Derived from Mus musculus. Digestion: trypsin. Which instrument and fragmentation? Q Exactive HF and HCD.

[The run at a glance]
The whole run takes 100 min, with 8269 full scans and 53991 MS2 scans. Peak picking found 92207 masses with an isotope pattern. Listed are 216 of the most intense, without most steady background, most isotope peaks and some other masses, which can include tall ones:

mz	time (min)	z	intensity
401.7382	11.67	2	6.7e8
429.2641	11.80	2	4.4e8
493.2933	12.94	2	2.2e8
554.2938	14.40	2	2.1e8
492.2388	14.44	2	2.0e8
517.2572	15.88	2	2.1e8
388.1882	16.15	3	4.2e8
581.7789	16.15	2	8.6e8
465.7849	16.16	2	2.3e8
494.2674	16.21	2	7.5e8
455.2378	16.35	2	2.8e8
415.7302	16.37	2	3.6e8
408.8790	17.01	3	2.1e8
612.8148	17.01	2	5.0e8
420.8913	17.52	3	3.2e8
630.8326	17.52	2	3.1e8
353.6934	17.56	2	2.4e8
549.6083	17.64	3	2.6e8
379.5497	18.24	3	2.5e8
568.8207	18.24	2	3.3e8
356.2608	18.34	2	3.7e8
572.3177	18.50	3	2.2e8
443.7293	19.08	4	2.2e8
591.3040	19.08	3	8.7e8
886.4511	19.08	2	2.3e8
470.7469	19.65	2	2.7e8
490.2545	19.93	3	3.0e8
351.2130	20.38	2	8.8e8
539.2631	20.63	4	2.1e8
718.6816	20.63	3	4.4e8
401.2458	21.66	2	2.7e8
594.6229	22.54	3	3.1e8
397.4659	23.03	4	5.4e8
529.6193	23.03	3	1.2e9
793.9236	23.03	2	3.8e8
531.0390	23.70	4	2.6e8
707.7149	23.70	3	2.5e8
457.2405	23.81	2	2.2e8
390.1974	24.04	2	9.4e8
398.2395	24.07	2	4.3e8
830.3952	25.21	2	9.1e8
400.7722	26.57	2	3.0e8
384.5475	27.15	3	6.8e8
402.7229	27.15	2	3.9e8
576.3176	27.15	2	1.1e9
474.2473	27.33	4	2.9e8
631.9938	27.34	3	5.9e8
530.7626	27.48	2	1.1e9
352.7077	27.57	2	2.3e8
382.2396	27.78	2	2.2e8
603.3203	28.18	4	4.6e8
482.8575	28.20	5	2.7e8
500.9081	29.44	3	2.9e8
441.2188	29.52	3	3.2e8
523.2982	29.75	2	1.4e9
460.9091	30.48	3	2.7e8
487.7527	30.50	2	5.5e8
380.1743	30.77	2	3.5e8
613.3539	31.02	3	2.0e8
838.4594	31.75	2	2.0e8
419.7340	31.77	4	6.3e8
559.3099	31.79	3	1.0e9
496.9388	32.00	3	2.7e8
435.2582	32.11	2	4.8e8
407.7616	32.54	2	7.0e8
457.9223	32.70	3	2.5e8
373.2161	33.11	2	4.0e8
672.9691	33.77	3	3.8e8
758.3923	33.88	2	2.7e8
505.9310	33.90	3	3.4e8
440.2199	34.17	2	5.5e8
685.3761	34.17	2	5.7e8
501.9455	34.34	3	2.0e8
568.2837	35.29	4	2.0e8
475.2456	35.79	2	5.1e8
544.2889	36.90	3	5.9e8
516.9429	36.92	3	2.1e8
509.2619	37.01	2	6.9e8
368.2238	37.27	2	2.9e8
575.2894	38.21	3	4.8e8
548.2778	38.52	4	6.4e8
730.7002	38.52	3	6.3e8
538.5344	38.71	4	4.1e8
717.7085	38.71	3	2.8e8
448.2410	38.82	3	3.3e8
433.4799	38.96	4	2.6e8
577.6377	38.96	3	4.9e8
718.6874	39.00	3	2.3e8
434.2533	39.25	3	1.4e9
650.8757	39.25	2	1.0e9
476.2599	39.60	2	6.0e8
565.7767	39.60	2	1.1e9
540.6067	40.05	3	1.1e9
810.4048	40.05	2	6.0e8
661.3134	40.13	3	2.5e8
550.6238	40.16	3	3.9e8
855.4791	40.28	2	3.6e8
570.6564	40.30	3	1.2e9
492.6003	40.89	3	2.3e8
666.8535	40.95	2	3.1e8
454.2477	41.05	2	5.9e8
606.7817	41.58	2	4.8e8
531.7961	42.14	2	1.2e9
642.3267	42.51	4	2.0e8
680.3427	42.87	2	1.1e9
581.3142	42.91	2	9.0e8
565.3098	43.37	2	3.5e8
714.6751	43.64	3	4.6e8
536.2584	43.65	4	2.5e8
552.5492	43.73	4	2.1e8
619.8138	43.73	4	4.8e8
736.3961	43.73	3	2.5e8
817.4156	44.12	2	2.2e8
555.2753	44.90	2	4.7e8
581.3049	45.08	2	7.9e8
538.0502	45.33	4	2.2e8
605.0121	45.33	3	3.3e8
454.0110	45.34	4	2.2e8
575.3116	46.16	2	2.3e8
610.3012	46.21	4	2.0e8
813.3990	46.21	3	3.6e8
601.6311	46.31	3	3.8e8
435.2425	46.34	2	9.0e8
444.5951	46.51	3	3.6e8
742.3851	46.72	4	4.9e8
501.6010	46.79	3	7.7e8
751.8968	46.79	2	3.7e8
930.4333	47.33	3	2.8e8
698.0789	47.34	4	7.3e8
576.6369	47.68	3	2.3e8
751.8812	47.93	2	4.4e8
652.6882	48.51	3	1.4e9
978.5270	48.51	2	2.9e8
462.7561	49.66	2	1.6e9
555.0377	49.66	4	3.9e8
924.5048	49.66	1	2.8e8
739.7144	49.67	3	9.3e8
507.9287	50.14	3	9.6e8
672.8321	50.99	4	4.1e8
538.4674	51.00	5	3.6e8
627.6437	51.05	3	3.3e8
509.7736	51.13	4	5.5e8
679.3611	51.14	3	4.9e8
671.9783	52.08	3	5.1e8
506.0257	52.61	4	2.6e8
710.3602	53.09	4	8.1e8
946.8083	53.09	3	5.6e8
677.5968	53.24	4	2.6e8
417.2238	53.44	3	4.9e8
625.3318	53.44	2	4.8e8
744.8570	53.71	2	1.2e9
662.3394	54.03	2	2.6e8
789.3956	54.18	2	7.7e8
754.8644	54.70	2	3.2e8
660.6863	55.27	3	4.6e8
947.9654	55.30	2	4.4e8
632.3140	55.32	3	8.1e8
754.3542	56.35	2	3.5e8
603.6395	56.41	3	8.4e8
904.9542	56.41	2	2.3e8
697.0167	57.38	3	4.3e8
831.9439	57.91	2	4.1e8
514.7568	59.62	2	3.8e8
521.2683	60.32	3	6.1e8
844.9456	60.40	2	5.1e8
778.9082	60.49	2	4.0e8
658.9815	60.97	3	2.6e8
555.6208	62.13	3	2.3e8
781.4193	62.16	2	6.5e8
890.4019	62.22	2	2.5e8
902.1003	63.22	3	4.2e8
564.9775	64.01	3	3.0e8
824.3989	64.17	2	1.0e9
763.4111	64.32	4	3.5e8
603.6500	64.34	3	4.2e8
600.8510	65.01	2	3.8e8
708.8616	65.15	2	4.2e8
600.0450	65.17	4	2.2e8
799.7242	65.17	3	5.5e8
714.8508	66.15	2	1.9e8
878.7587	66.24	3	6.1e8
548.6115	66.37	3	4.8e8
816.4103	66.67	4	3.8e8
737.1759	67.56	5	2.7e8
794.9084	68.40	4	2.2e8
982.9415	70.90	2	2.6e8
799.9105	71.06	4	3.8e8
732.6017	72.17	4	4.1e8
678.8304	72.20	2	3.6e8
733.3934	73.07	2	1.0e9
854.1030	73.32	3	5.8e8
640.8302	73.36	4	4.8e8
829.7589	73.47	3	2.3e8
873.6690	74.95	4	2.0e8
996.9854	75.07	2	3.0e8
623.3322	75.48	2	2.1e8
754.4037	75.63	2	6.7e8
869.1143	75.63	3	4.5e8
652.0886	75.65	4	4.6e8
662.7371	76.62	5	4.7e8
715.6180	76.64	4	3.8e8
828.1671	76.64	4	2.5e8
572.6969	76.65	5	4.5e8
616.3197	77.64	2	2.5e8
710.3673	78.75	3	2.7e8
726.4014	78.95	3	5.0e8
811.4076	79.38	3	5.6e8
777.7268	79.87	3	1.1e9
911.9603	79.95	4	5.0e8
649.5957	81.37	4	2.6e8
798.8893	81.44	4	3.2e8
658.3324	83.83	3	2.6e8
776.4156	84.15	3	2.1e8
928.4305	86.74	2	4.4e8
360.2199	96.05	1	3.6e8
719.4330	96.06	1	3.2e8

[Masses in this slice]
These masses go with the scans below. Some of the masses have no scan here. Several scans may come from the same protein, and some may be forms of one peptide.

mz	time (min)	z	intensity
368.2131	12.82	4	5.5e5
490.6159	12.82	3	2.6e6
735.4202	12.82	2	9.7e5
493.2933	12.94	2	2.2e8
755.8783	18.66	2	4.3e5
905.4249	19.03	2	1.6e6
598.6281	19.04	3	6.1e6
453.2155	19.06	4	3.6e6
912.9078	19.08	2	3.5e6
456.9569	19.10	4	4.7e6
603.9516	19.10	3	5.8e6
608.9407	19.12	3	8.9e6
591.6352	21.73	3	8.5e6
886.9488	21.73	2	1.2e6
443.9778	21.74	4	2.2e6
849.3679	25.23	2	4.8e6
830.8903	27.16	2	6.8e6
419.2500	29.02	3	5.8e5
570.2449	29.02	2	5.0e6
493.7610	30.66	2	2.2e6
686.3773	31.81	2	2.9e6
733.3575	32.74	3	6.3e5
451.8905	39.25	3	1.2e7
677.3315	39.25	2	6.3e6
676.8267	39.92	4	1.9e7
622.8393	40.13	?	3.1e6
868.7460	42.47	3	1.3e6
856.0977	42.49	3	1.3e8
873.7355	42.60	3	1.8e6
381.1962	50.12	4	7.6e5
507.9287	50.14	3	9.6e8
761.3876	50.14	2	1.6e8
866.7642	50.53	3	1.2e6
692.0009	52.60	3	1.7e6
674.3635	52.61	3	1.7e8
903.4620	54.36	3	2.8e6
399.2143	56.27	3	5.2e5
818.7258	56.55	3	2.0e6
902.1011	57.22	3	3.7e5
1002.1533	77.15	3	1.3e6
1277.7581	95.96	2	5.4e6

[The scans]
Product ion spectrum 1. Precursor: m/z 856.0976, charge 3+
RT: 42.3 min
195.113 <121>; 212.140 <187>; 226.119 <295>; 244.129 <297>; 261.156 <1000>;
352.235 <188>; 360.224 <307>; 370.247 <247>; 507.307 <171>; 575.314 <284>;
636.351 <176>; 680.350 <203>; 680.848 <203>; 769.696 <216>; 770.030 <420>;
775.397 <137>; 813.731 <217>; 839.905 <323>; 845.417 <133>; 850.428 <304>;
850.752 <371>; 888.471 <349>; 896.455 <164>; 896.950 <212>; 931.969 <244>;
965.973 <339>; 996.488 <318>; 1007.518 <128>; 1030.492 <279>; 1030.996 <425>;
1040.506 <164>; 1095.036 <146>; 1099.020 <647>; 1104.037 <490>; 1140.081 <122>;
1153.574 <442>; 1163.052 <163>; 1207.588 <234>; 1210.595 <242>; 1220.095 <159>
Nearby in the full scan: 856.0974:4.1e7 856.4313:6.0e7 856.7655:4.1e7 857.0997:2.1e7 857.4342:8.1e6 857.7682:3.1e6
Assignments:
y2 261.156
y3 360.224
y5 575.314
y7 775.397
y8 888.471
y12(2+) 680.350
y17(2+) 965.973
y18(2+) 1030.492
y19(2+) 1099.020
y20(2+) 1163.052
b3 370.247
b4 507.307
b5 636.351
b8 1007.518
b10 1207.588
b14(2+) 839.905
b15(2+) 896.455
b16(2+) 931.969
b17(2+) 996.488
b19(2+) 1104.037
b20(2+) 1153.574
b21(2+) 1210.595
y2-17 244.129
b3-18 352.235
b18-18(2+) 1030.996
b19-18(2+) 1095.036
precursor-17(3+) 850.428
y12(2+) iso1 680.848
b15(2+) iso1 896.950
Call: KIQHELEEAEERADIAESQVNK
Conf.: 0.50
Lower-ranked matches: KLQHELEEAEERADIAESQVNK (0.50)
I/L variants: identical fragment masses.
From: Myosin-4 (Myh4, Q5SX39) (or a close relative)

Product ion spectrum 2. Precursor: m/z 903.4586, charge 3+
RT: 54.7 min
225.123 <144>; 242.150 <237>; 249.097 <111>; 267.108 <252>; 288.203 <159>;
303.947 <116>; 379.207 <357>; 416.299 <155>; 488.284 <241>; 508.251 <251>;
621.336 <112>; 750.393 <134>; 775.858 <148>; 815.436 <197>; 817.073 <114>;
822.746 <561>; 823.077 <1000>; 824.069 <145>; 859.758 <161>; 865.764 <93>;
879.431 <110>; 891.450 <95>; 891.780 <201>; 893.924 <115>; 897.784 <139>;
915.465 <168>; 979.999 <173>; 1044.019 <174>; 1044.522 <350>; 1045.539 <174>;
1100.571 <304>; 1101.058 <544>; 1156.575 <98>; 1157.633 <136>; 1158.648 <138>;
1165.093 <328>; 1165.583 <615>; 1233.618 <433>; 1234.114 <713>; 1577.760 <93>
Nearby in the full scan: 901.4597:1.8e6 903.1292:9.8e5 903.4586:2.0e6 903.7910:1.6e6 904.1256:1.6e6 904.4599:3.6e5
Assignments:
y2 288.203
y3 416.299
y10 1158.648
y14(2+) 815.436
y16(2+) 915.465
y17(2+) 979.999
y18(2+) 1044.522
y19(2+) 1101.058
y20(2+) 1165.583
y21(2+) 1234.114
y21(3+) 823.077
y22(3+) 865.764
b2 242.150
b3 379.207
b4 508.251
b5 621.336
b6 750.393
b7 879.431
b13(2+) 775.858
y20-18(2+) 1156.575
b2-17 225.123
precursor-17(3+) 897.784
internal HE-18 249.097
internal HE 267.108
Call: IQHELEEAEERADIAESQVN[+0.9840]KLR
Conf.: 0.70
Lower-ranked matches: IQHELEEAEERADIAESQ[+0.9840]VNKLR (0.10); LQHELEEAEERADIAESQ[+0.9840]VNKLR (0.10)
From: Myosin-4 (Myh4, Q5SX39) (or a close relative)

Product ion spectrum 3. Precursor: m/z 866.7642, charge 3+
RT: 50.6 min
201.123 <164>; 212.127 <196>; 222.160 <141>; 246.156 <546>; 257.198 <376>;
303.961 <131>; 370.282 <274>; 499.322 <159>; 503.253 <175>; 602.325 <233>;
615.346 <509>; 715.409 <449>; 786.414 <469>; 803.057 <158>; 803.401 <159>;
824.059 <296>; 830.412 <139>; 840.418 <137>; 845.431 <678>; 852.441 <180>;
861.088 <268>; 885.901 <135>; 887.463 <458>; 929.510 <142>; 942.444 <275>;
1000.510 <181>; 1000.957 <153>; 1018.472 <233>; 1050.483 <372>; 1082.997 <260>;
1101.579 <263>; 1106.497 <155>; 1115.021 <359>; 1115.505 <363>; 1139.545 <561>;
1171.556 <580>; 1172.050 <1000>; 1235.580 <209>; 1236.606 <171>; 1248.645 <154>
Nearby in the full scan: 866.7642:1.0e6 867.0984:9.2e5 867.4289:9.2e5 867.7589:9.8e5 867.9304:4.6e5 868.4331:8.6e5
Assignments:
y2 246.156
y4 503.253
y5 602.325
y6 715.409
y9 1106.497
y10 1235.580
y18(2+) 1050.483
y19(2+) 1115.021
y20(2+) 1171.556
y21(3+) 824.059
b2 257.198
b3 370.282
b4 499.322
b16(2+) 942.444
y19-64(2+) 1082.997
y20-64(2+) 1139.545
precursor-64(3+) 845.431
precursor-17(3+) 861.088
y20(2+) iso1 1172.050
Call: KKLETDISQIQGEM[+15.9949]EDIVQEAR and a sodium ion in place of a proton (+21.982 Da), position not fixed by the fragments
Conf.: 0.40
From: Myosin-4 (Myh4, Q5SX39) (or a close relative), if the peptide is right

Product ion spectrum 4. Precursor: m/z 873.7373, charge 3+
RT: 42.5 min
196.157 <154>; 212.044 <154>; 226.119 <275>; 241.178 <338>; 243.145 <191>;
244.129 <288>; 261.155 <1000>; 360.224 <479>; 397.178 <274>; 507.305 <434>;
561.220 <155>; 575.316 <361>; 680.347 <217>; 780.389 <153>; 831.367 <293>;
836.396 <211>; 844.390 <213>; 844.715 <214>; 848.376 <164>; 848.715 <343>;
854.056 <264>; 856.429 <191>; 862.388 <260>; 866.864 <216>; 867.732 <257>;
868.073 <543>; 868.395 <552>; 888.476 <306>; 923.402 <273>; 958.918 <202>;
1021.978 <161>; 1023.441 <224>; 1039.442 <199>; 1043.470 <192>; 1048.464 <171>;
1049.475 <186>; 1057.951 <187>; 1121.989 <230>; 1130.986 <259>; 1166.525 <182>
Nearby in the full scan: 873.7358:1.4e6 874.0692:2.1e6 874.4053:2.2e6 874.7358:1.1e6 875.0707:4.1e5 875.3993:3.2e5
Assignments:
y2 261.155
y3 360.224
y5 575.316
y8 888.476
y12(2+) 680.347
y14(2+) 780.389
b4 507.305
y2-18 243.145
y2-17 244.129
b18-17(2+) 1057.951
precursor-18(3+) 867.732
precursor-18(3+) iso1 868.073
Call: KIQHELEEAEERADIAESQVNK + an iron(III) ion in place of three protons (+52.911 Da) (site open)
Conf.: 0.20
Lower-ranked matches: KLQHELEEAEERADIAESQVNK and an iron(III) ion in place of three protons (+52.911 Da), position not fixed by the fragments (0.20)
I/L variants: identical fragment masses.
From: Myosin-4 (Myh4, Q5SX39) (or a close relative), if the peptide is right

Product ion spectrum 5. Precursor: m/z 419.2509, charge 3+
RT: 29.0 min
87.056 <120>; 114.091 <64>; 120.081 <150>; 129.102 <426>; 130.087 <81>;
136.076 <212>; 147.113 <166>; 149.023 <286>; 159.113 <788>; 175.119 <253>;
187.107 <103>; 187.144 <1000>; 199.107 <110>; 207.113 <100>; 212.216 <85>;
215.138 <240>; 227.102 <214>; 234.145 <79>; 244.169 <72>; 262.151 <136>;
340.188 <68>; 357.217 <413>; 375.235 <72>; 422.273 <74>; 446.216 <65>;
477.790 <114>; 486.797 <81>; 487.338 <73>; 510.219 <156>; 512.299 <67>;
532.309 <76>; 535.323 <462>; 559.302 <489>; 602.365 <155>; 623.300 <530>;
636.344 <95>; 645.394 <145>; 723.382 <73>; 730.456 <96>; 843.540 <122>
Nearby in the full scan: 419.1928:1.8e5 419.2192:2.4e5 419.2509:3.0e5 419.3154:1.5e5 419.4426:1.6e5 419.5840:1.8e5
Assignments:
y1 175.119
y4 487.338
y4(2+) 244.169
y5 602.365
y6 730.456
y7 843.540
y7(2+) 422.273
y8(2+) 486.797
y9(2+) 535.323
b2 187.107
y6-17(2+) 357.217
y8-18(2+) 477.790
b10-18(2+) 532.309
a2 159.113
internal PEL 340.188
Call: SVPELKDALKR
Conf.: 0.99
From: Ubiquitin carboxyl-terminal hydrolase 14 (Usp14, Q9JMA1)

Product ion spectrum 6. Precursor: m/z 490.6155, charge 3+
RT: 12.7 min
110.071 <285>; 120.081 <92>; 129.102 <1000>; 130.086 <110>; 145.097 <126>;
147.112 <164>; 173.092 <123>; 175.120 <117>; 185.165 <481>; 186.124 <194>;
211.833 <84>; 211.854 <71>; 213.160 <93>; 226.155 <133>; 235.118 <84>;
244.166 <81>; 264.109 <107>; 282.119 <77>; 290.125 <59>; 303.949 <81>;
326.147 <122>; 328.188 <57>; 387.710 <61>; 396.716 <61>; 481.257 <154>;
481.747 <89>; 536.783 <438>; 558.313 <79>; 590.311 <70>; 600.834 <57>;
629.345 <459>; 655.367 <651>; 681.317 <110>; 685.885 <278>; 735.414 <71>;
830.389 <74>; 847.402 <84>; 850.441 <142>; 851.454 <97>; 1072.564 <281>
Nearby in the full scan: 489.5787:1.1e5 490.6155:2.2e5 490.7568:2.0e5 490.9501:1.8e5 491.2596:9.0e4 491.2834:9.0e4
Assignments:
y1 147.112
y5 590.311
y9 1072.564
y9(2+) 536.783
y10(2+) 600.834
y11(2+) 629.345
y12(2+) 685.885
b2 213.160
y1-18 129.102
y1-17 130.086
y7-17 830.389
a2 185.165
Call: VLGKPKQEELNSK
Conf.: 0.99
From: Myosin light chain 3 (Myl3, P09542)

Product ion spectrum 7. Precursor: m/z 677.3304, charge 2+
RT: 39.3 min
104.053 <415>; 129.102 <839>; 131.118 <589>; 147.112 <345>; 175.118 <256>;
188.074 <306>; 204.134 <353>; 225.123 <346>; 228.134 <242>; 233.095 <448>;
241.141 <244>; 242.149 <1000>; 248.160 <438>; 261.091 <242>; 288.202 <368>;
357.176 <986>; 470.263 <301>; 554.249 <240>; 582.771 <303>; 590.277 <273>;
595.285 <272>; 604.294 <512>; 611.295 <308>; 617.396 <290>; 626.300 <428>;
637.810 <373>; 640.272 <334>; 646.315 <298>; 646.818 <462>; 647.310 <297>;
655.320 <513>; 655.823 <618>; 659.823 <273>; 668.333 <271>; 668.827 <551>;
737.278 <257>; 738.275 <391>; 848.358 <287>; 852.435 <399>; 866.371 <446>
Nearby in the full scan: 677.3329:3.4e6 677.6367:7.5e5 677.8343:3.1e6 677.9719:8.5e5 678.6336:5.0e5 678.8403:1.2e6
Assignments:
y1 147.112
y2 248.160
y5 617.396
b2 242.149
b3 357.176
b4 470.263
y1-18 129.102
b2-17 225.123
Call: LQDLVDKLQTK + an iron(III) ion in place of three protons (+52.911 Da) (site open)
Conf.: 0.90
From: Myosin-4 (Myh4, Q5SX39)

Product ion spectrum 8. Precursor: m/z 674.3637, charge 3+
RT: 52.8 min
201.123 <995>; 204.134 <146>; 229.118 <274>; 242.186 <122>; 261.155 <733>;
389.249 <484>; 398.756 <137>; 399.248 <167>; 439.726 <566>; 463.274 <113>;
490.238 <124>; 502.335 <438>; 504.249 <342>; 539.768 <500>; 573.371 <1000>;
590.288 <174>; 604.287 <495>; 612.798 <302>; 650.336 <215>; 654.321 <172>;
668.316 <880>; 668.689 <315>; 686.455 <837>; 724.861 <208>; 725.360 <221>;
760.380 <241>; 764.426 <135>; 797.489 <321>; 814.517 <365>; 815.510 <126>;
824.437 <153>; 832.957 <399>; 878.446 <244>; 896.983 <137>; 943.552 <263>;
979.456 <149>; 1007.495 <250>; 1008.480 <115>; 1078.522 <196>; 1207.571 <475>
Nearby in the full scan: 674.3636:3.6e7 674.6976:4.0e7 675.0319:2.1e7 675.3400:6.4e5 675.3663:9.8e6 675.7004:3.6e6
Assignments:
y2 204.134
y3 261.155
y4 389.249
y5 502.335
y6 573.371
y7 686.455
y8 814.517
y9 943.552
y14(2+) 764.426
y15(2+) 832.957
y16(2+) 896.983
b2 229.118
b5 650.336
b7 878.446
b7(2+) 439.726
b8 1007.495
b8(2+) 504.249
b9 1078.522
b9(2+) 539.768
b10 1207.571
b10(2+) 604.287
b11(2+) 668.316
b12(2+) 724.861
b13(2+) 760.380
y8-17 797.489
y8-17(2+) 399.248
y9-18(2+) 463.274
y15-17(2+) 824.437
a2 201.123
precursor-17(3+) 668.689
internal LK 242.186
b12(2+) iso1 725.360
Call: DLQHRLDEAEQLALKGGK
Conf.: 0.50
Lower-ranked matches: DLQHRLDEAEQIALKGGK (0.50)
I/L variants: identical fragment masses.
From: Myosin-4 (Myh4, Q5SX39) (or a close relative)

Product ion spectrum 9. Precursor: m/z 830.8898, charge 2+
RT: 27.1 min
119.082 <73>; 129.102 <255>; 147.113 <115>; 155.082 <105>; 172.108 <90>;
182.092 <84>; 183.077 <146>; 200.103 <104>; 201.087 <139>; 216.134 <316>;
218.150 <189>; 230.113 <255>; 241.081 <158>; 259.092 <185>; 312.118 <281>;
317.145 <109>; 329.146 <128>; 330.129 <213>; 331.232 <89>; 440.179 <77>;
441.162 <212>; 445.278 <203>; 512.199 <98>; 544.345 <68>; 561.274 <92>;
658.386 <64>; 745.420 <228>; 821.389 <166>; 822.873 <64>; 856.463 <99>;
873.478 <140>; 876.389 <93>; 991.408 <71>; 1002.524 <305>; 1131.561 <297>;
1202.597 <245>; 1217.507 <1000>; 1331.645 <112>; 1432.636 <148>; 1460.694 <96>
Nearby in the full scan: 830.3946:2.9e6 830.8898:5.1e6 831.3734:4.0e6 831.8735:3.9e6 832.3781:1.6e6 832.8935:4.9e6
Assignments:
y1 147.113
y2 218.150
y3 331.232
y4 445.278
y5 544.345
y6 658.386
y7 745.420
y8 873.478
y9 1002.524
y10 1131.561
y11 1202.597
y12 1331.645
y13 1460.694
b2 200.103
b3 329.146
y1-18 129.102
y8-17 856.463
b2-18 182.092
b2-17 183.077
b3-17 312.118
b4-18 440.179
b4-17 441.162
b5-17 512.199
a2 172.108
precursor-18(2+) 821.389
internal AE 201.087
internal EE-18 241.081
internal EE 259.092
internal AEE 330.129
Call: QAEEAEEQSNVNLAK with an M+1 precursor
Conf.: 0.80
Lower-ranked matches: Q[+0.9840]AEEAEEQSNVNLAK (0.05)
Either deamidation, or the instrument picked a heavier isotope.
From: Myosin-4 (Myh4, Q5SX39) (or a close relative)

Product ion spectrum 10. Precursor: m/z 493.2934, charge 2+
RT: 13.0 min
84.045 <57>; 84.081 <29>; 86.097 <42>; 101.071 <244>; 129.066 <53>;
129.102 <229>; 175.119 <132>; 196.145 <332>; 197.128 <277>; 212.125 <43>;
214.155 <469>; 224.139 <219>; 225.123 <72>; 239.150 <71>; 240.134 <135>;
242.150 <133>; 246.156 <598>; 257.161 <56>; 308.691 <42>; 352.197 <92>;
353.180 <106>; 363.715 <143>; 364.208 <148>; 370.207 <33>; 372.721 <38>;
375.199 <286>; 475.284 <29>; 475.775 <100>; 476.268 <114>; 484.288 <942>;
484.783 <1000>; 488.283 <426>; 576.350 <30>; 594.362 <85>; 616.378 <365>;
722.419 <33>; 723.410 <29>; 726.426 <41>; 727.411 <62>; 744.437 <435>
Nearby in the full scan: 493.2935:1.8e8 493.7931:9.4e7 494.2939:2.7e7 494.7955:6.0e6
Assignments:
y1 175.119
y2 246.156
y3 375.199
y4 488.283
y5 616.378
y5(2+) 308.691
y6 744.437
y6(2+) 372.721
b2 242.150
b3 370.207
y6-18 726.426
y6-17 727.411
y6-18(2+) 363.715
y6-17(2+) 364.208
b2-18 224.139
b2-17 225.123
b3-18 352.197
b3-17 353.180
b5-17 594.362
b6-18 722.419
b6-17 723.410
a1 101.071
a2 214.155
precursor-18(2+) 484.288
precursor-17(2+) 484.783
internal QK 257.161
immonium E-18 84.045
immonium K-17 84.081
immonium L/I 86.097
Call: QIQKLEAR
Conf.: 0.50
Lower-ranked matches: QLQKLEAR (0.50)
I/L variants: identical fragment masses.
From: Myosin-4 (Myh4, Q5SX39) (or a close relative)

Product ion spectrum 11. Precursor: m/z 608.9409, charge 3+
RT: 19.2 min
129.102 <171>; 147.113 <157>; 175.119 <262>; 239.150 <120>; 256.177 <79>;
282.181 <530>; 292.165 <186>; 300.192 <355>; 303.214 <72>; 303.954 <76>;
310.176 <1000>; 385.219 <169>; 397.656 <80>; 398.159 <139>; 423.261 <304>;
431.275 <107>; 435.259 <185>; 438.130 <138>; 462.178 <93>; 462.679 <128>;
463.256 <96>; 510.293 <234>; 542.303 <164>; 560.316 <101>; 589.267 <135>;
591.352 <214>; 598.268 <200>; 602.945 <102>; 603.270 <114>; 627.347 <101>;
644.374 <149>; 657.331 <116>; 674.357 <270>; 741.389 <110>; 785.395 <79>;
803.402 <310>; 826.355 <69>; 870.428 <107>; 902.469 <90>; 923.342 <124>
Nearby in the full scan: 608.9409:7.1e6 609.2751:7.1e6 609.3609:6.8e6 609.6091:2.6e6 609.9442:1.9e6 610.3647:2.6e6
Assignments:
y1 175.119
y2 303.214
y3 431.275
y4 560.316
y5 674.357
y6 803.402
y7 902.469
b2 256.177
b3 438.130
b6(2+) 397.656
b7 923.342
b7(2+) 462.178
y4-18 542.303
y5-17 657.331
y6-18 785.395
b2-17 239.150
precursor-18(3+) 602.945
precursor-17(3+) 603.270
Call: VRELENEVENEQKR with an iron(III) ion in place of three protons (+52.911 Da) (unlocalised)
Conf.: 0.90
From: Myosin-4 (Myh4, Q5SX39)

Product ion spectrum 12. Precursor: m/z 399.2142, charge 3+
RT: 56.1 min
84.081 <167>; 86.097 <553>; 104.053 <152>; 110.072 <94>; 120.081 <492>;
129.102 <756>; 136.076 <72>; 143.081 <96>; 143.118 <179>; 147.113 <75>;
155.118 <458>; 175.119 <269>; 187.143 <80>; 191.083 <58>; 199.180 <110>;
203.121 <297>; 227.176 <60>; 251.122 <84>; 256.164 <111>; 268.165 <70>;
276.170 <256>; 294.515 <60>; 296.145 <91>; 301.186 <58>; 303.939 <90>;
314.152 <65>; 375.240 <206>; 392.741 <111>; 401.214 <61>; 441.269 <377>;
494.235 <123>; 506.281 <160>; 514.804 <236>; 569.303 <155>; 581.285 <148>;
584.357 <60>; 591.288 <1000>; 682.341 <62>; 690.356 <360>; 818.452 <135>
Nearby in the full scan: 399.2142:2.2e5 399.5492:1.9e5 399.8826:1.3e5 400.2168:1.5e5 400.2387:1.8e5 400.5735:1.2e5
Assignments:
y1 175.119
y4 494.235
y5 591.288
y5(2+) 296.145
y6 690.356
y7 818.452
b4 506.281
y7-17(2+) 401.214
a2 203.121
internal FKV 375.240
immonium K-17 84.081
immonium M 104.053
immonium F 120.081
Call: VMFKVPGFDR
Conf.: 0.99
From: Acyl-coenzyme A thioesterase 13 (Acot13, Q9CQR4)

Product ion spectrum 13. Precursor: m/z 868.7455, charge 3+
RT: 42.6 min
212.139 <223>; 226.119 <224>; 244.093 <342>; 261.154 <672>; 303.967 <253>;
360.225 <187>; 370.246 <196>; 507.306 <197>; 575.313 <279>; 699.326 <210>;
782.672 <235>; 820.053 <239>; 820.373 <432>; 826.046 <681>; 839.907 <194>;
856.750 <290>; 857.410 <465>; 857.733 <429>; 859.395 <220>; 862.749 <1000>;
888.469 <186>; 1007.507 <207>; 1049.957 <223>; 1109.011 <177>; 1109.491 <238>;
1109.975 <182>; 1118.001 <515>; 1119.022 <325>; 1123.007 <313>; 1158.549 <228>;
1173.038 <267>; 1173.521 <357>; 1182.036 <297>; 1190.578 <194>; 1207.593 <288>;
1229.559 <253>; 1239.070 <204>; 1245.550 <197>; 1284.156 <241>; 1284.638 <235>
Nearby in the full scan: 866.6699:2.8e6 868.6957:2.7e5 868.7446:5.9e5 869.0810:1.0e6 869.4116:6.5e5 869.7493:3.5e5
Assignments:
y2 261.154
y3 360.225
y5 575.313
y12(2+) 699.326
y19(2+) 1118.001
y20(2+) 1182.036
y21(3+) 826.046
b3 370.246
b4 507.306
b8 1007.507
b10 1207.593
b14(2+) 839.907
b19(2+) 1123.007
b21(2+) 1229.559
y19-18(2+) 1109.011
y19-17(2+) 1109.491
y20-18(2+) 1173.038
y20-17(2+) 1173.521
b10-17 1190.578
b18-18(2+) 1049.957
precursor-18(3+) 862.749
Call: KIQHELEEAEERADIAESQVNK with a calcium ion in place of two protons (+37.947 Da) (unlocalised)
Conf.: 0.20
Lower-ranked matches: KLQHELEEAEERADIAESQVNK + a calcium ion in place of two protons (+37.947 Da) (site open) (0.20)
I/L variants: identical fragment masses.
From: Myosin-4 (Myh4, Q5SX39) (or a close relative), if the peptide is right

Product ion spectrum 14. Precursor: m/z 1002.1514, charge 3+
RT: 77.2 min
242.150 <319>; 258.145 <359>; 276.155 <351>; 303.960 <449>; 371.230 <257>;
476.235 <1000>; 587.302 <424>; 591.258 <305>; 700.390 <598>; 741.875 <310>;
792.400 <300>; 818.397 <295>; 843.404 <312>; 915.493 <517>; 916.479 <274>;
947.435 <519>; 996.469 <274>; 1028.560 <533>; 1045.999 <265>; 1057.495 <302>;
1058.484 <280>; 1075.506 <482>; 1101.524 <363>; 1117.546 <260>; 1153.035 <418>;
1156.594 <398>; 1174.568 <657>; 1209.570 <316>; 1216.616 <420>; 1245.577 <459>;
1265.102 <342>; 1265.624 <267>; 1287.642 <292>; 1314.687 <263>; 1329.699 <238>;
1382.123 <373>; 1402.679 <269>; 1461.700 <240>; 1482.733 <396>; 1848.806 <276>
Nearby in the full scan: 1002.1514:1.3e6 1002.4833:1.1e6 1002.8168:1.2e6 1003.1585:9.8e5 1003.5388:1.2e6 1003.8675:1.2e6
Assignments:
y2 276.155
y4 476.235
y5 591.258
y7 818.397
y8 947.435
y9 1075.506
y10 1174.568
y11 1287.642
y12 1402.679
y16 1848.806
y20(2+) 1153.035
y21(2+) 1209.570
y24(2+) 1382.123
b3 371.230
b5 587.302
b6 700.390
b8 915.493
b9 1028.560
b22(2+) 1265.102
y2-18 258.145
y9-18 1057.495
y9-17 1058.484
precursor-17(3+) 996.469
internal QI 242.150
Call: KLETDISQIQGEMEDIVQEARN[+0.9840]AEEK
Conf.: 0.98
From: Myosin-4 (Myh4, Q5SX39) (or a close relative)

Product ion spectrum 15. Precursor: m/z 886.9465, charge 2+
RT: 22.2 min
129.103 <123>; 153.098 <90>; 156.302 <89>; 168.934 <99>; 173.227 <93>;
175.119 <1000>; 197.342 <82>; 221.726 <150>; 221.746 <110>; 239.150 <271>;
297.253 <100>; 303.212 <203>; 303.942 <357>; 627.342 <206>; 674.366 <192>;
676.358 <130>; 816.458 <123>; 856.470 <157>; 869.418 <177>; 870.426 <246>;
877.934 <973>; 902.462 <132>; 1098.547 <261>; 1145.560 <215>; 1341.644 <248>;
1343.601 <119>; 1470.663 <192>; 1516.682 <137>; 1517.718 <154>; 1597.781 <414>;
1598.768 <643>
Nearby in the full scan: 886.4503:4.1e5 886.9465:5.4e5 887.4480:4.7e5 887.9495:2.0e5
Assignments:
y1 175.119
y2 303.212
y5 674.366
y7 902.462
y9 1145.560
b5 627.342
b7 870.426
b9 1098.547
b11 1341.644
b13 1597.781
b2-17 239.150
precursor-17(2+) 877.934
Call: VRELENEVENEQKR with an M+1 precursor
Conf.: 0.85
From: Myosin-4 (Myh4, Q5SX39)

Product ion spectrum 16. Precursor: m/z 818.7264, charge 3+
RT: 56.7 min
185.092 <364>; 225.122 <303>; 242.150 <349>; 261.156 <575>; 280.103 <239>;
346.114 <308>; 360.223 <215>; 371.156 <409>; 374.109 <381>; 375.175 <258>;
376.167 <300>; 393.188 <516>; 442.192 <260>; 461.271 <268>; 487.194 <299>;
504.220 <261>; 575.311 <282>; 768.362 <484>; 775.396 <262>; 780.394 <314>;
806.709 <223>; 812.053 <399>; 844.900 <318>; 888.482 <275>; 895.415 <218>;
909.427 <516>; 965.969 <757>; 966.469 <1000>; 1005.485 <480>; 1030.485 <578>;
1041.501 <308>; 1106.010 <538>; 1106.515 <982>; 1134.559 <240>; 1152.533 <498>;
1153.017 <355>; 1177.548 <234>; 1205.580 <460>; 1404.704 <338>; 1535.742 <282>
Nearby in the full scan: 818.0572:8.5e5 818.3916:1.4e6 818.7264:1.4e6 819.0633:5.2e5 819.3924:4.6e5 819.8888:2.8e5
Assignments:
y2 261.156
y3 360.223
y5 575.311
y7 775.396
y8 888.482
y14(2+) 780.394
y15(2+) 844.900
y16(2+) 909.427
y17(2+) 965.969
y18(2+) 1030.485
b2 242.150
b7 895.415
b8 966.469
b2-17 225.122
b6-17(2+) 375.175
Call: IQH[+15.9949]ELEEAEERADIAESQVNK
Conf.: 0.45
Lower-ranked matches: LQH[+15.9949]ELEEAEERADIAESQVNK (0.45)
I/L variants: identical fragment masses.
From: Myosin-4 (Myh4, Q5SX39) (or a close relative)

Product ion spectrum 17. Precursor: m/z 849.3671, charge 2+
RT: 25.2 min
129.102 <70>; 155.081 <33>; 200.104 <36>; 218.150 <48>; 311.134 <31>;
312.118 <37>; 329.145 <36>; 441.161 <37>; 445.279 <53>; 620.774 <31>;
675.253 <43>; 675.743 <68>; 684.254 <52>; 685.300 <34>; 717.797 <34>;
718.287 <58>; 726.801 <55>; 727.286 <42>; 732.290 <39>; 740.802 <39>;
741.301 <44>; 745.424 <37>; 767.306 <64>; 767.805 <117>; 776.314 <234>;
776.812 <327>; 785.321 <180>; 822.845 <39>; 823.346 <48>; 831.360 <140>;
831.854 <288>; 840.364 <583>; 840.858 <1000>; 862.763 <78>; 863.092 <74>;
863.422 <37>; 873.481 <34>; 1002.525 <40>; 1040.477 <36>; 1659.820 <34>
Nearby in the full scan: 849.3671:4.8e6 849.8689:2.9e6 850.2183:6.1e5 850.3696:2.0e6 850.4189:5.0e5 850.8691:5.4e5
Assignments:
y2 218.150
y4 445.279
y7 745.424
y8 873.481
y9 1002.525
y12(2+) 685.300
b2 200.104
b3 329.145
y1-18 129.102
b3-18 311.134
b3-17 312.118
precursor-18(2+) 840.364
precursor-17(2+) 840.858
Call: QAEEAEEQSNVNLAK with a calcium ion in place of two protons (+37.947 Da) (unlocalised)
Conf.: 0.75
From: Myosin-4 (Myh4, Q5SX39) (or a close relative), if the peptide is right

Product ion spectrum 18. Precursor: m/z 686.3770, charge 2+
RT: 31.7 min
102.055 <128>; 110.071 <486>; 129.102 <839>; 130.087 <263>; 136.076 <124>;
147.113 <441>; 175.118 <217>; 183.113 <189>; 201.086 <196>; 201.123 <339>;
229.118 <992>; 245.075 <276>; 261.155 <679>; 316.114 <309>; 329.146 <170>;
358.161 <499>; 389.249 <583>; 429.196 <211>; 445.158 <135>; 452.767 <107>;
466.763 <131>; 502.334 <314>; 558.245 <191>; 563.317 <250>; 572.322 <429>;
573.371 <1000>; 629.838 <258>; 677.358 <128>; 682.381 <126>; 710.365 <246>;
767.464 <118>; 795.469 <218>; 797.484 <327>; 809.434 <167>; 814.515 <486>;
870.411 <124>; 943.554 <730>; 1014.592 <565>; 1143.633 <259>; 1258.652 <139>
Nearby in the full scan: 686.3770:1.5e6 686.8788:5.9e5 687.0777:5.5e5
Assignments:
y1 147.113
y3 261.155
y4 389.249
y5 502.334
y6 573.371
y8 814.515
y9 943.554
y10 1014.592
y11 1143.633
y11(2+) 572.322
y12 1258.652
y12(2+) 629.838
b2 229.118
b3 358.161
b4 429.196
b5 558.245
b8 870.411
y1-18 129.102
y1-17 130.087
y8-17 797.484
y11-18(2+) 563.317
a2 201.123
internal EA 201.086
internal DE 245.075
internal DEA 316.114
internal AEQ 329.146
internal DEAE 445.158
immonium E 102.055
Call: LDEAEQLALKGGK
Conf.: 0.50
Lower-ranked matches: LDEAEQIALKGGK (0.50)
I/L variants: identical fragment masses.
From: Myosin-4 (Myh4, Q5SX39) (or a close relative)

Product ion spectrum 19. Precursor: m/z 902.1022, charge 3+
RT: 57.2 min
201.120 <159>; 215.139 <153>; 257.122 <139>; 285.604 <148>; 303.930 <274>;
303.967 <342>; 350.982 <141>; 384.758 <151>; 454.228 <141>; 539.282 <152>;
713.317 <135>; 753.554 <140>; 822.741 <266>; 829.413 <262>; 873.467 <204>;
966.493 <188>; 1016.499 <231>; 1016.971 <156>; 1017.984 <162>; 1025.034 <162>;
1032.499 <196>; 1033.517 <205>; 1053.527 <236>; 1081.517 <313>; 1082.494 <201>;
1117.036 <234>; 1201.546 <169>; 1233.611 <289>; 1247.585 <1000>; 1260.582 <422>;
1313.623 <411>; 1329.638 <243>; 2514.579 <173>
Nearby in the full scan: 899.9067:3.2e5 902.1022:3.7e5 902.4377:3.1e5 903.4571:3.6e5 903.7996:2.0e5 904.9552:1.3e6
Assignments:
y7 829.413
y10 1201.546
y11 1329.638
y18(2+) 1081.517
y19(2+) 1117.036
y22(2+) 1260.582
b12 1247.585
b19(2+) 1032.499
b5-18 454.228
Call: AITDAAMMAEELKKEQDTSAH[+15.9949]LER
Conf.: 0.35
From: Myosin-4 (Myh4, Q5SX39) (or a close relative), if the peptide is right

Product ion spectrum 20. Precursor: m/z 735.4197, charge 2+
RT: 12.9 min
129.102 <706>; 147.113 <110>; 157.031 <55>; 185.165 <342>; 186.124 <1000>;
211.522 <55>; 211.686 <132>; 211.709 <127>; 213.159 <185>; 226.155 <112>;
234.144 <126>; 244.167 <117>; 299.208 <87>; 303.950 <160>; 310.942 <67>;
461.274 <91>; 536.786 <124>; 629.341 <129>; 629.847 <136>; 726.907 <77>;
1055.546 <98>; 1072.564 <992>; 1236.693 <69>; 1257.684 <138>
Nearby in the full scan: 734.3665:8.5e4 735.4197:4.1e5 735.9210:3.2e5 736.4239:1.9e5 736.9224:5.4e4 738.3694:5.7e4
The same neutral mass as scan 6, in a different charge state and at about the same time. Shared peaks include that scan's b2, y1, y9, y9(2+) and y11(2+).
Assignments:
y1 147.113
y2 234.144
y4 461.274
y9 1072.564
y9(2+) 536.786
y11 1257.684
y11(2+) 629.341
b2 213.159
b11 1236.693
y1-18 129.102
y9-17 1055.546
a2 185.165
precursor-17(2+) 726.907
internal GK 186.124
internal KP 226.155
internal LGK 299.208
y11(2+) iso1 629.847
Call: VLGKPKQEELNSK
Conf.: 0.90
From: Myosin light chain 3 (Myl3, P09542)

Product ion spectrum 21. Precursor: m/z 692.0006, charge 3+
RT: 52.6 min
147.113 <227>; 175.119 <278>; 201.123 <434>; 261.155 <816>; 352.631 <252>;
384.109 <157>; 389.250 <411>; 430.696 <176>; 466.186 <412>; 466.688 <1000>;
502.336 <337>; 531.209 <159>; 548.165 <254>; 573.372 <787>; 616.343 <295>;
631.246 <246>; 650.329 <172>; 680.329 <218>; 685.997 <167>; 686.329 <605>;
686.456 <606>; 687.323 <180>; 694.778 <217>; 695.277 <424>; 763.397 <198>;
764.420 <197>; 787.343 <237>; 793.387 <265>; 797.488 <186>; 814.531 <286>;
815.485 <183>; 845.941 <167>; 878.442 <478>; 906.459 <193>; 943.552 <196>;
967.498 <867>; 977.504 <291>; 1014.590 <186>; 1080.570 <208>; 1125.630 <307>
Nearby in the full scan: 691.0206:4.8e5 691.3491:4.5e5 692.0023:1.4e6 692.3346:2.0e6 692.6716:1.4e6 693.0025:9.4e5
Assignments:
y1 147.113
y3 261.155
y4 389.250
y5 502.336
y6 573.372
y7 686.456
y9 943.552
y10 1014.590
y14(2+) 764.420
b7(2+) 466.186
b11(2+) 694.778
y8-17 797.488
y11-18 1125.630
precursor-18(3+) 685.997
precursor-17(3+) 686.329
Call: DLQHRLDEAEQLALKGGK and an iron(III) ion in place of three protons (+52.911 Da), position not fixed by the fragments
Conf.: 0.45
Lower-ranked matches: DLQHRLDEAEQIALKGGK with an iron(III) ion in place of three protons (+52.911 Da) (unlocalised) (0.45)
I/L variants: identical fragment masses.
From: Myosin-4 (Myh4, Q5SX39) (or a close relative)

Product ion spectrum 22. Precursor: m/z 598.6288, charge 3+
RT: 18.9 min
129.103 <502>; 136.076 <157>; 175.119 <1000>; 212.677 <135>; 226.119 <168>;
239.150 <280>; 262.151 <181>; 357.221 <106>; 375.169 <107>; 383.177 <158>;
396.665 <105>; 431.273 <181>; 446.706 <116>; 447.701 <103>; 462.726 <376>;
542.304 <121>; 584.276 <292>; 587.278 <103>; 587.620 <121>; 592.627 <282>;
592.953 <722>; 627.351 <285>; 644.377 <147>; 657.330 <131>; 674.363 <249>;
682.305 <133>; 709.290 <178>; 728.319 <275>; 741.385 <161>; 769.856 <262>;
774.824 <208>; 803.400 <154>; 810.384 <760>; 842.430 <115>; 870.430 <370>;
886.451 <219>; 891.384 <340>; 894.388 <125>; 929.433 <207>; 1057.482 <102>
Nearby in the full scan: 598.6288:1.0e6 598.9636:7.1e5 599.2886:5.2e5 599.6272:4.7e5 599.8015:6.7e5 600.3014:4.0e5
Against scan 11, the neutral mass is about 30.94 Da lighter. The peaks in common include that scan's y1, y3 and y5.
Assignments:
y1 175.119
y3 431.273
y5 674.363
y7(2+) 462.726
y9(2+) 584.276
y12(2+) 769.856
b5 627.351
b6 741.385
b7 870.430
b11(2+) 682.305
b13(2+) 810.384
y4-18 542.304
y5-17 657.330
b2-17 239.150
a3 357.221
precursor-18(3+) 592.627
precursor-17(3+) 592.953
Call: VRELENEVENEQKR + a sodium ion in place of a proton (+21.982 Da) (site open)
Conf.: 0.90
From: Myosin-4 (Myh4, Q5SX39)

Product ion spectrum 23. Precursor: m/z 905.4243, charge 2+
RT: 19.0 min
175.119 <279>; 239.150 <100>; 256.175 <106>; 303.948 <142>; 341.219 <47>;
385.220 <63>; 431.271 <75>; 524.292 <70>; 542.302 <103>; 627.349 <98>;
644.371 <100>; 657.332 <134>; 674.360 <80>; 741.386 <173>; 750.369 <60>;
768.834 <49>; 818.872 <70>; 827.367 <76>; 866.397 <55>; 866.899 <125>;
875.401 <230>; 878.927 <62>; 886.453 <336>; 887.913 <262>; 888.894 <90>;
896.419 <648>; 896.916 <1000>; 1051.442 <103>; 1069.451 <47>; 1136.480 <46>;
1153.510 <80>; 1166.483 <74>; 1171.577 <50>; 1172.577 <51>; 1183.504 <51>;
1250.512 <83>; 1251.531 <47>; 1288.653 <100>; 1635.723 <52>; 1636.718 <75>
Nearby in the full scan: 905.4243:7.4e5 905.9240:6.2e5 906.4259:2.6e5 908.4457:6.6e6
Against scan 11, this peptide measures about 14.97 Da lighter. Recurring here: that scan's b2, y1, y3 and y5.
Assignments:
y1 175.119
y3 431.271
y5 674.360
y8 1069.451
y9 1183.504
b2 256.175
b3 385.220
b5 627.349
b6 741.386
b9 1136.480
b10 1250.512
b13 1635.723
y4-18 542.302
y5-17 657.332
y8-18 1051.442
y9-17 1166.483
y12-18(2+) 768.834
b2-17 239.150
precursor-18(2+) 896.419
precursor-17(2+) 896.916
b13 iso1 1636.718
Call: VRELENEVENEQKR, carrying a calcium ion in place of two protons (+37.947 Da) at an undetermined site
Conf.: 0.90
From: Myosin-4 (Myh4, Q5SX39)

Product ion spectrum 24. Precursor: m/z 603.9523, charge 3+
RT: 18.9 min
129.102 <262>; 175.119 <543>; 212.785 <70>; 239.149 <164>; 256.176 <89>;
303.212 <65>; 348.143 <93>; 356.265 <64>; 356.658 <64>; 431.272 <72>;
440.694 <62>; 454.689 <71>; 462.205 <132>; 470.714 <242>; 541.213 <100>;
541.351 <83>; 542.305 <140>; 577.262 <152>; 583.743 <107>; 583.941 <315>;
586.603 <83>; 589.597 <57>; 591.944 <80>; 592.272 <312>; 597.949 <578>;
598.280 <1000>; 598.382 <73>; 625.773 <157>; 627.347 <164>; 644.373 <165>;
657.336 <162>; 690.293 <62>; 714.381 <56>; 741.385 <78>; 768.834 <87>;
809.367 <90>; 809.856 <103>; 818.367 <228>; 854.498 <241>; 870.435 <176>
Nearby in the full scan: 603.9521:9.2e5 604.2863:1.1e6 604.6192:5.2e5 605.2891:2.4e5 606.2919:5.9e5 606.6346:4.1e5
The same neutral mass and time as scan 23, whose b2, b5, b6 and y3 are here too. So this is probably the same peptide, though this scan can't settle it alone.
Assignments: none made
Call: no peptide assigned

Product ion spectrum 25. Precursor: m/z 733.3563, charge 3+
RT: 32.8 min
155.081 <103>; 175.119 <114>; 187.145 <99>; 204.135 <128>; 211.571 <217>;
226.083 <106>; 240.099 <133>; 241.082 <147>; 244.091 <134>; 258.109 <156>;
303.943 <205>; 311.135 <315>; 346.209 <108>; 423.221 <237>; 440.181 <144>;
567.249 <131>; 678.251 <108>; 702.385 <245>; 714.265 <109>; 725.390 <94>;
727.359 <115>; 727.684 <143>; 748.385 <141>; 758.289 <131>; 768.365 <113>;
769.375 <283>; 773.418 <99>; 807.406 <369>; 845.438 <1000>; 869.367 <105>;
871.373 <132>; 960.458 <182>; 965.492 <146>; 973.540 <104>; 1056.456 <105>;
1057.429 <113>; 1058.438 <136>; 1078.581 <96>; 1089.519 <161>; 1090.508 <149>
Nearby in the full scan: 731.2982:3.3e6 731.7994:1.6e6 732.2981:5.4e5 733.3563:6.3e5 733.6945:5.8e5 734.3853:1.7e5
Assignments:
y8 748.385
y9 845.438
y9(2+) 423.221
y10 960.458
y11 1089.519
y16(2+) 807.406
b3-17 311.135
b4-17 440.181
b5-18 567.249
precursor-18(3+) 727.359
precursor-17(3+) 727.684
internal PG 155.081
internal QE-18 240.099
internal QE 258.109
Call: QAQEQPGEKLEDPGGLEGSTK
Conf.: 0.90
From: Protein phosphatase 1 regulatory subunit 12B (Ppp1r12b, Q8BG95)

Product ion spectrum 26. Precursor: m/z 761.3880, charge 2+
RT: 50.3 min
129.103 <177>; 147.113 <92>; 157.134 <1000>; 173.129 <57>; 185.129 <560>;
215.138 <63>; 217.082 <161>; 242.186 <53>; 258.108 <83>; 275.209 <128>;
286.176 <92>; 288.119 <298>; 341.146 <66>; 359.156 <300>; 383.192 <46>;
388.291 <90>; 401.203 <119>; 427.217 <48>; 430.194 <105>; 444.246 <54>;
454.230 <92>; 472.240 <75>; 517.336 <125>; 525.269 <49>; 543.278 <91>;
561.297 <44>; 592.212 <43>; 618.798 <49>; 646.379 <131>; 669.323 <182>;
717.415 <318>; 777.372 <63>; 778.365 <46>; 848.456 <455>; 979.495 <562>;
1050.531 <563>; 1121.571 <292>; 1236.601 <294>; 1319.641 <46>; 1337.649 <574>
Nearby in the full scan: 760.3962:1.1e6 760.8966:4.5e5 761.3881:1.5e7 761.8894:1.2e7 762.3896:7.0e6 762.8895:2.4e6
Assignments:
y1 147.113
y2 275.209
y3 388.291
y4 517.336
y5 646.379
y6 717.415
y7 848.456
y8 979.495
y9 1050.531
y10 1121.571
y11 1236.601
y11(2+) 618.798
y12 1337.649
y12(2+) 669.323
b2 185.129
b3 286.176
b4 401.203
b5 472.240
b6 543.278
y1-18 129.103
y12-18 1319.641
b4-18 383.192
b5-18 454.230
b6-18 525.269
a2 157.134
a5 444.246
internal IT 215.138
internal TD 217.082
internal LK 242.186
internal DAA 258.108
internal TDA 288.119
internal TDAA 359.156
Call: AITDAAMMAEELKK
Conf.: 0.99
From: Myosin-4 (Myh4, Q5SX39) (or a close relative)

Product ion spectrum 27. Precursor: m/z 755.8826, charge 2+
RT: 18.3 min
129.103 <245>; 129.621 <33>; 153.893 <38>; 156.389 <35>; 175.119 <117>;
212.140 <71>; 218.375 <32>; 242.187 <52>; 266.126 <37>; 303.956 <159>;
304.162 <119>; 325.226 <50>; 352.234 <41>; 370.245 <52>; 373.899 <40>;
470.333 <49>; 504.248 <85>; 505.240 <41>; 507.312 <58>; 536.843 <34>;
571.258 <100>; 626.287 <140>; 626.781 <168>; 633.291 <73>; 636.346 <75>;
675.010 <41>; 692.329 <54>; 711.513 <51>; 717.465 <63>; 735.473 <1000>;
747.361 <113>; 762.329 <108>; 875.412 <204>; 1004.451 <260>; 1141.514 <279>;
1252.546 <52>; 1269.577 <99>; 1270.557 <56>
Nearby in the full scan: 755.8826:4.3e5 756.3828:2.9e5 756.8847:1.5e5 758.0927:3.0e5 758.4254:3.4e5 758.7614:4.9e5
Assignments:
y1 175.119
y2 304.162
y4 504.248
y5 633.291
y6 762.329
y7 875.412
y8 1004.451
y9 1141.514
y9(2+) 571.258
y10 1269.577
b2 242.187
b3 370.245
b4 507.312
b5 636.346
y10-17 1252.546
y10-18(2+) 626.287
y10-17(2+) 626.781
b3-18 352.234
precursor-17(2+) 747.361
internal QH 266.126
Call: KIQHELEEAEER
Conf.: 0.50
Lower-ranked matches: KLQHELEEAEER (0.50)
I/L variants: identical fragment masses.
From: Myosin-4 (Myh4, Q5SX39) (or a close relative)

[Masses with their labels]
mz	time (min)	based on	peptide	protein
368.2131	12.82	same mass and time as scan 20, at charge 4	VLGKPKQEELNSK	Myl3
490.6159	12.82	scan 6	VLGKPKQEELNSK	Myl3
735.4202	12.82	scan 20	VLGKPKQEELNSK	Myl3
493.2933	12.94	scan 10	QIQKLEAR (I or L uncertain)	Myh4 (or a close relative)
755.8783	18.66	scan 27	KIQHELEEAEER (I or L uncertain)	Myh4 (or a close relative)
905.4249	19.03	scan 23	VRELENEVENEQKR, carrying a calcium ion in place of two protons (+37.947 Da) at an undetermined site	Myh4
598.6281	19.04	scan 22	VRELENEVENEQKR with a sodium ion in place of a proton (+21.982 Da) (unlocalised)	Myh4
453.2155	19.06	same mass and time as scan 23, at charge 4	VRELENEVENEQKR and a calcium ion in place of two protons (+37.947 Da), position not fixed by the fragments	Myh4
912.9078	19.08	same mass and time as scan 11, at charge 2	VRELENEVENEQKR and an iron(III) ion in place of three protons (+52.911 Da), position not fixed by the fragments	Myh4
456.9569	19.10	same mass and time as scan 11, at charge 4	VRELENEVENEQKR, carrying an iron(III) ion in place of three protons (+52.911 Da) at an undetermined site	Myh4
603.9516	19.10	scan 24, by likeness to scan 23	VRELENEVENEQKR + a calcium ion in place of two protons (+37.947 Da) (site open)	Myh4
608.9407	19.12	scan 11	VRELENEVENEQKR with an iron(III) ion in place of three protons (+52.911 Da); the site is not settled	Myh4
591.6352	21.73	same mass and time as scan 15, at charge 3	VRELENEVENEQKR with an M+1 precursor	Myh4
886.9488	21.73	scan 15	VRELENEVENEQKR with an M+1 precursor	Myh4
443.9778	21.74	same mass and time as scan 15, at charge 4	VRELENEVENEQKR with an M+1 precursor	Myh4
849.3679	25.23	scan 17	QAEEAEEQSNVNLAK with a calcium ion in place of two protons (+37.947 Da) (unlocalised) (uncertain)	Myh4 (or a close relative), if the peptide is right
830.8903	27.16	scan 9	QAEEAEEQSNVNLAK with an M+1 precursor (uncertain)	Myh4 (or a close relative)
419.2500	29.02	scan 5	SVPELKDALKR	Usp14
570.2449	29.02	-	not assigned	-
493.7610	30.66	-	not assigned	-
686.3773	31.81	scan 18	LDEAEQLALKGGK (I or L uncertain)	Myh4 (or a close relative)
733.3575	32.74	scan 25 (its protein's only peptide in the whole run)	QAQEQPGEKLEDPGGLEGSTK	Ppp1r12b (rests on one peptide)
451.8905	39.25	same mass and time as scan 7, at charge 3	LQDLVDKLQTK + an iron(III) ion in place of three protons (+52.911 Da) (site open)	Myh4
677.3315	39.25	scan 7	LQDLVDKLQTK with an iron(III) ion in place of three protons (+52.911 Da) (unlocalised)	Myh4
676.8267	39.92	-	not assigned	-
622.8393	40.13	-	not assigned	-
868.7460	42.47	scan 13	KIQHELEEAEERADIAESQVNK, carrying a calcium ion in place of two protons (+37.947 Da) at an undetermined site (only a guess)	Myh4 (or a close relative), if the peptide is right
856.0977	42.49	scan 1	KIQHELEEAEERADIAESQVNK (I or L uncertain)	Myh4 (or a close relative)
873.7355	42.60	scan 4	KIQHELEEAEERADIAESQVNK and an iron(III) ion in place of three protons (+52.911 Da), position not fixed by the fragments (only a guess)	Myh4 (or a close relative), if the peptide is right
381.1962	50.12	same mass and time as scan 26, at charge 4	AITDAAMMAEELKK	Myh4 (or a close relative)
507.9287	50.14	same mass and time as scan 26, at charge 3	AITDAAMMAEELKK	Myh4 (or a close relative)
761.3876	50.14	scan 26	AITDAAMMAEELKK	Myh4 (or a close relative)
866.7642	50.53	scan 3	KKLETDISQIQGEM[+15.9949]EDIVQEAR + a sodium ion in place of a proton (+21.982 Da) (site open) (only a guess)	Myh4 (or a close relative), if the peptide is right
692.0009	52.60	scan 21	DLQHRLDEAEQLALKGGK, carrying an iron(III) ion in place of three protons (+52.911 Da) at an undetermined site (I or L uncertain)	Myh4 (or a close relative)
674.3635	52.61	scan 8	DLQHRLDEAEQLALKGGK (I or L uncertain)	Myh4 (or a close relative)
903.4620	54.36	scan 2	IQHELEEAEERADIAESQVN[+0.9840]KLR (site uncertain)	Myh4 (or a close relative)
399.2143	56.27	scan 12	VMFKVPGFDR	Acot13
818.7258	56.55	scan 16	IQH[+15.9949]ELEEAEERADIAESQVNK (I or L uncertain)	Myh4 (or a close relative)
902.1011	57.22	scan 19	AITDAAMMAEELKKEQDTSAH[+15.9949]LER (only a guess)	Myh4 (or a close relative), if the peptide is right
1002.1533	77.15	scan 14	KLETDISQIQGEMEDIVQEARN[+0.9840]AEEK	Myh4 (or a close relative)
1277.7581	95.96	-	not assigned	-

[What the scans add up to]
- Scans 1, 2, 7, 8, 9, 10, 11, 14, 15, 16, 18, 21, 22, 23, 26 and 27: 12 peptides of Myosin-4 (Myh4, Q5SX39). These scans cover residues 1733-1758, 1762-1775, 1796-1813, 1815-1836, 1868-1878, 1885-1899 and 1902-1925 of its 1939 residues. 10 of the peptides could also come from a close relative. Scans 3, 4, 13, 17 and 19 may belong here too.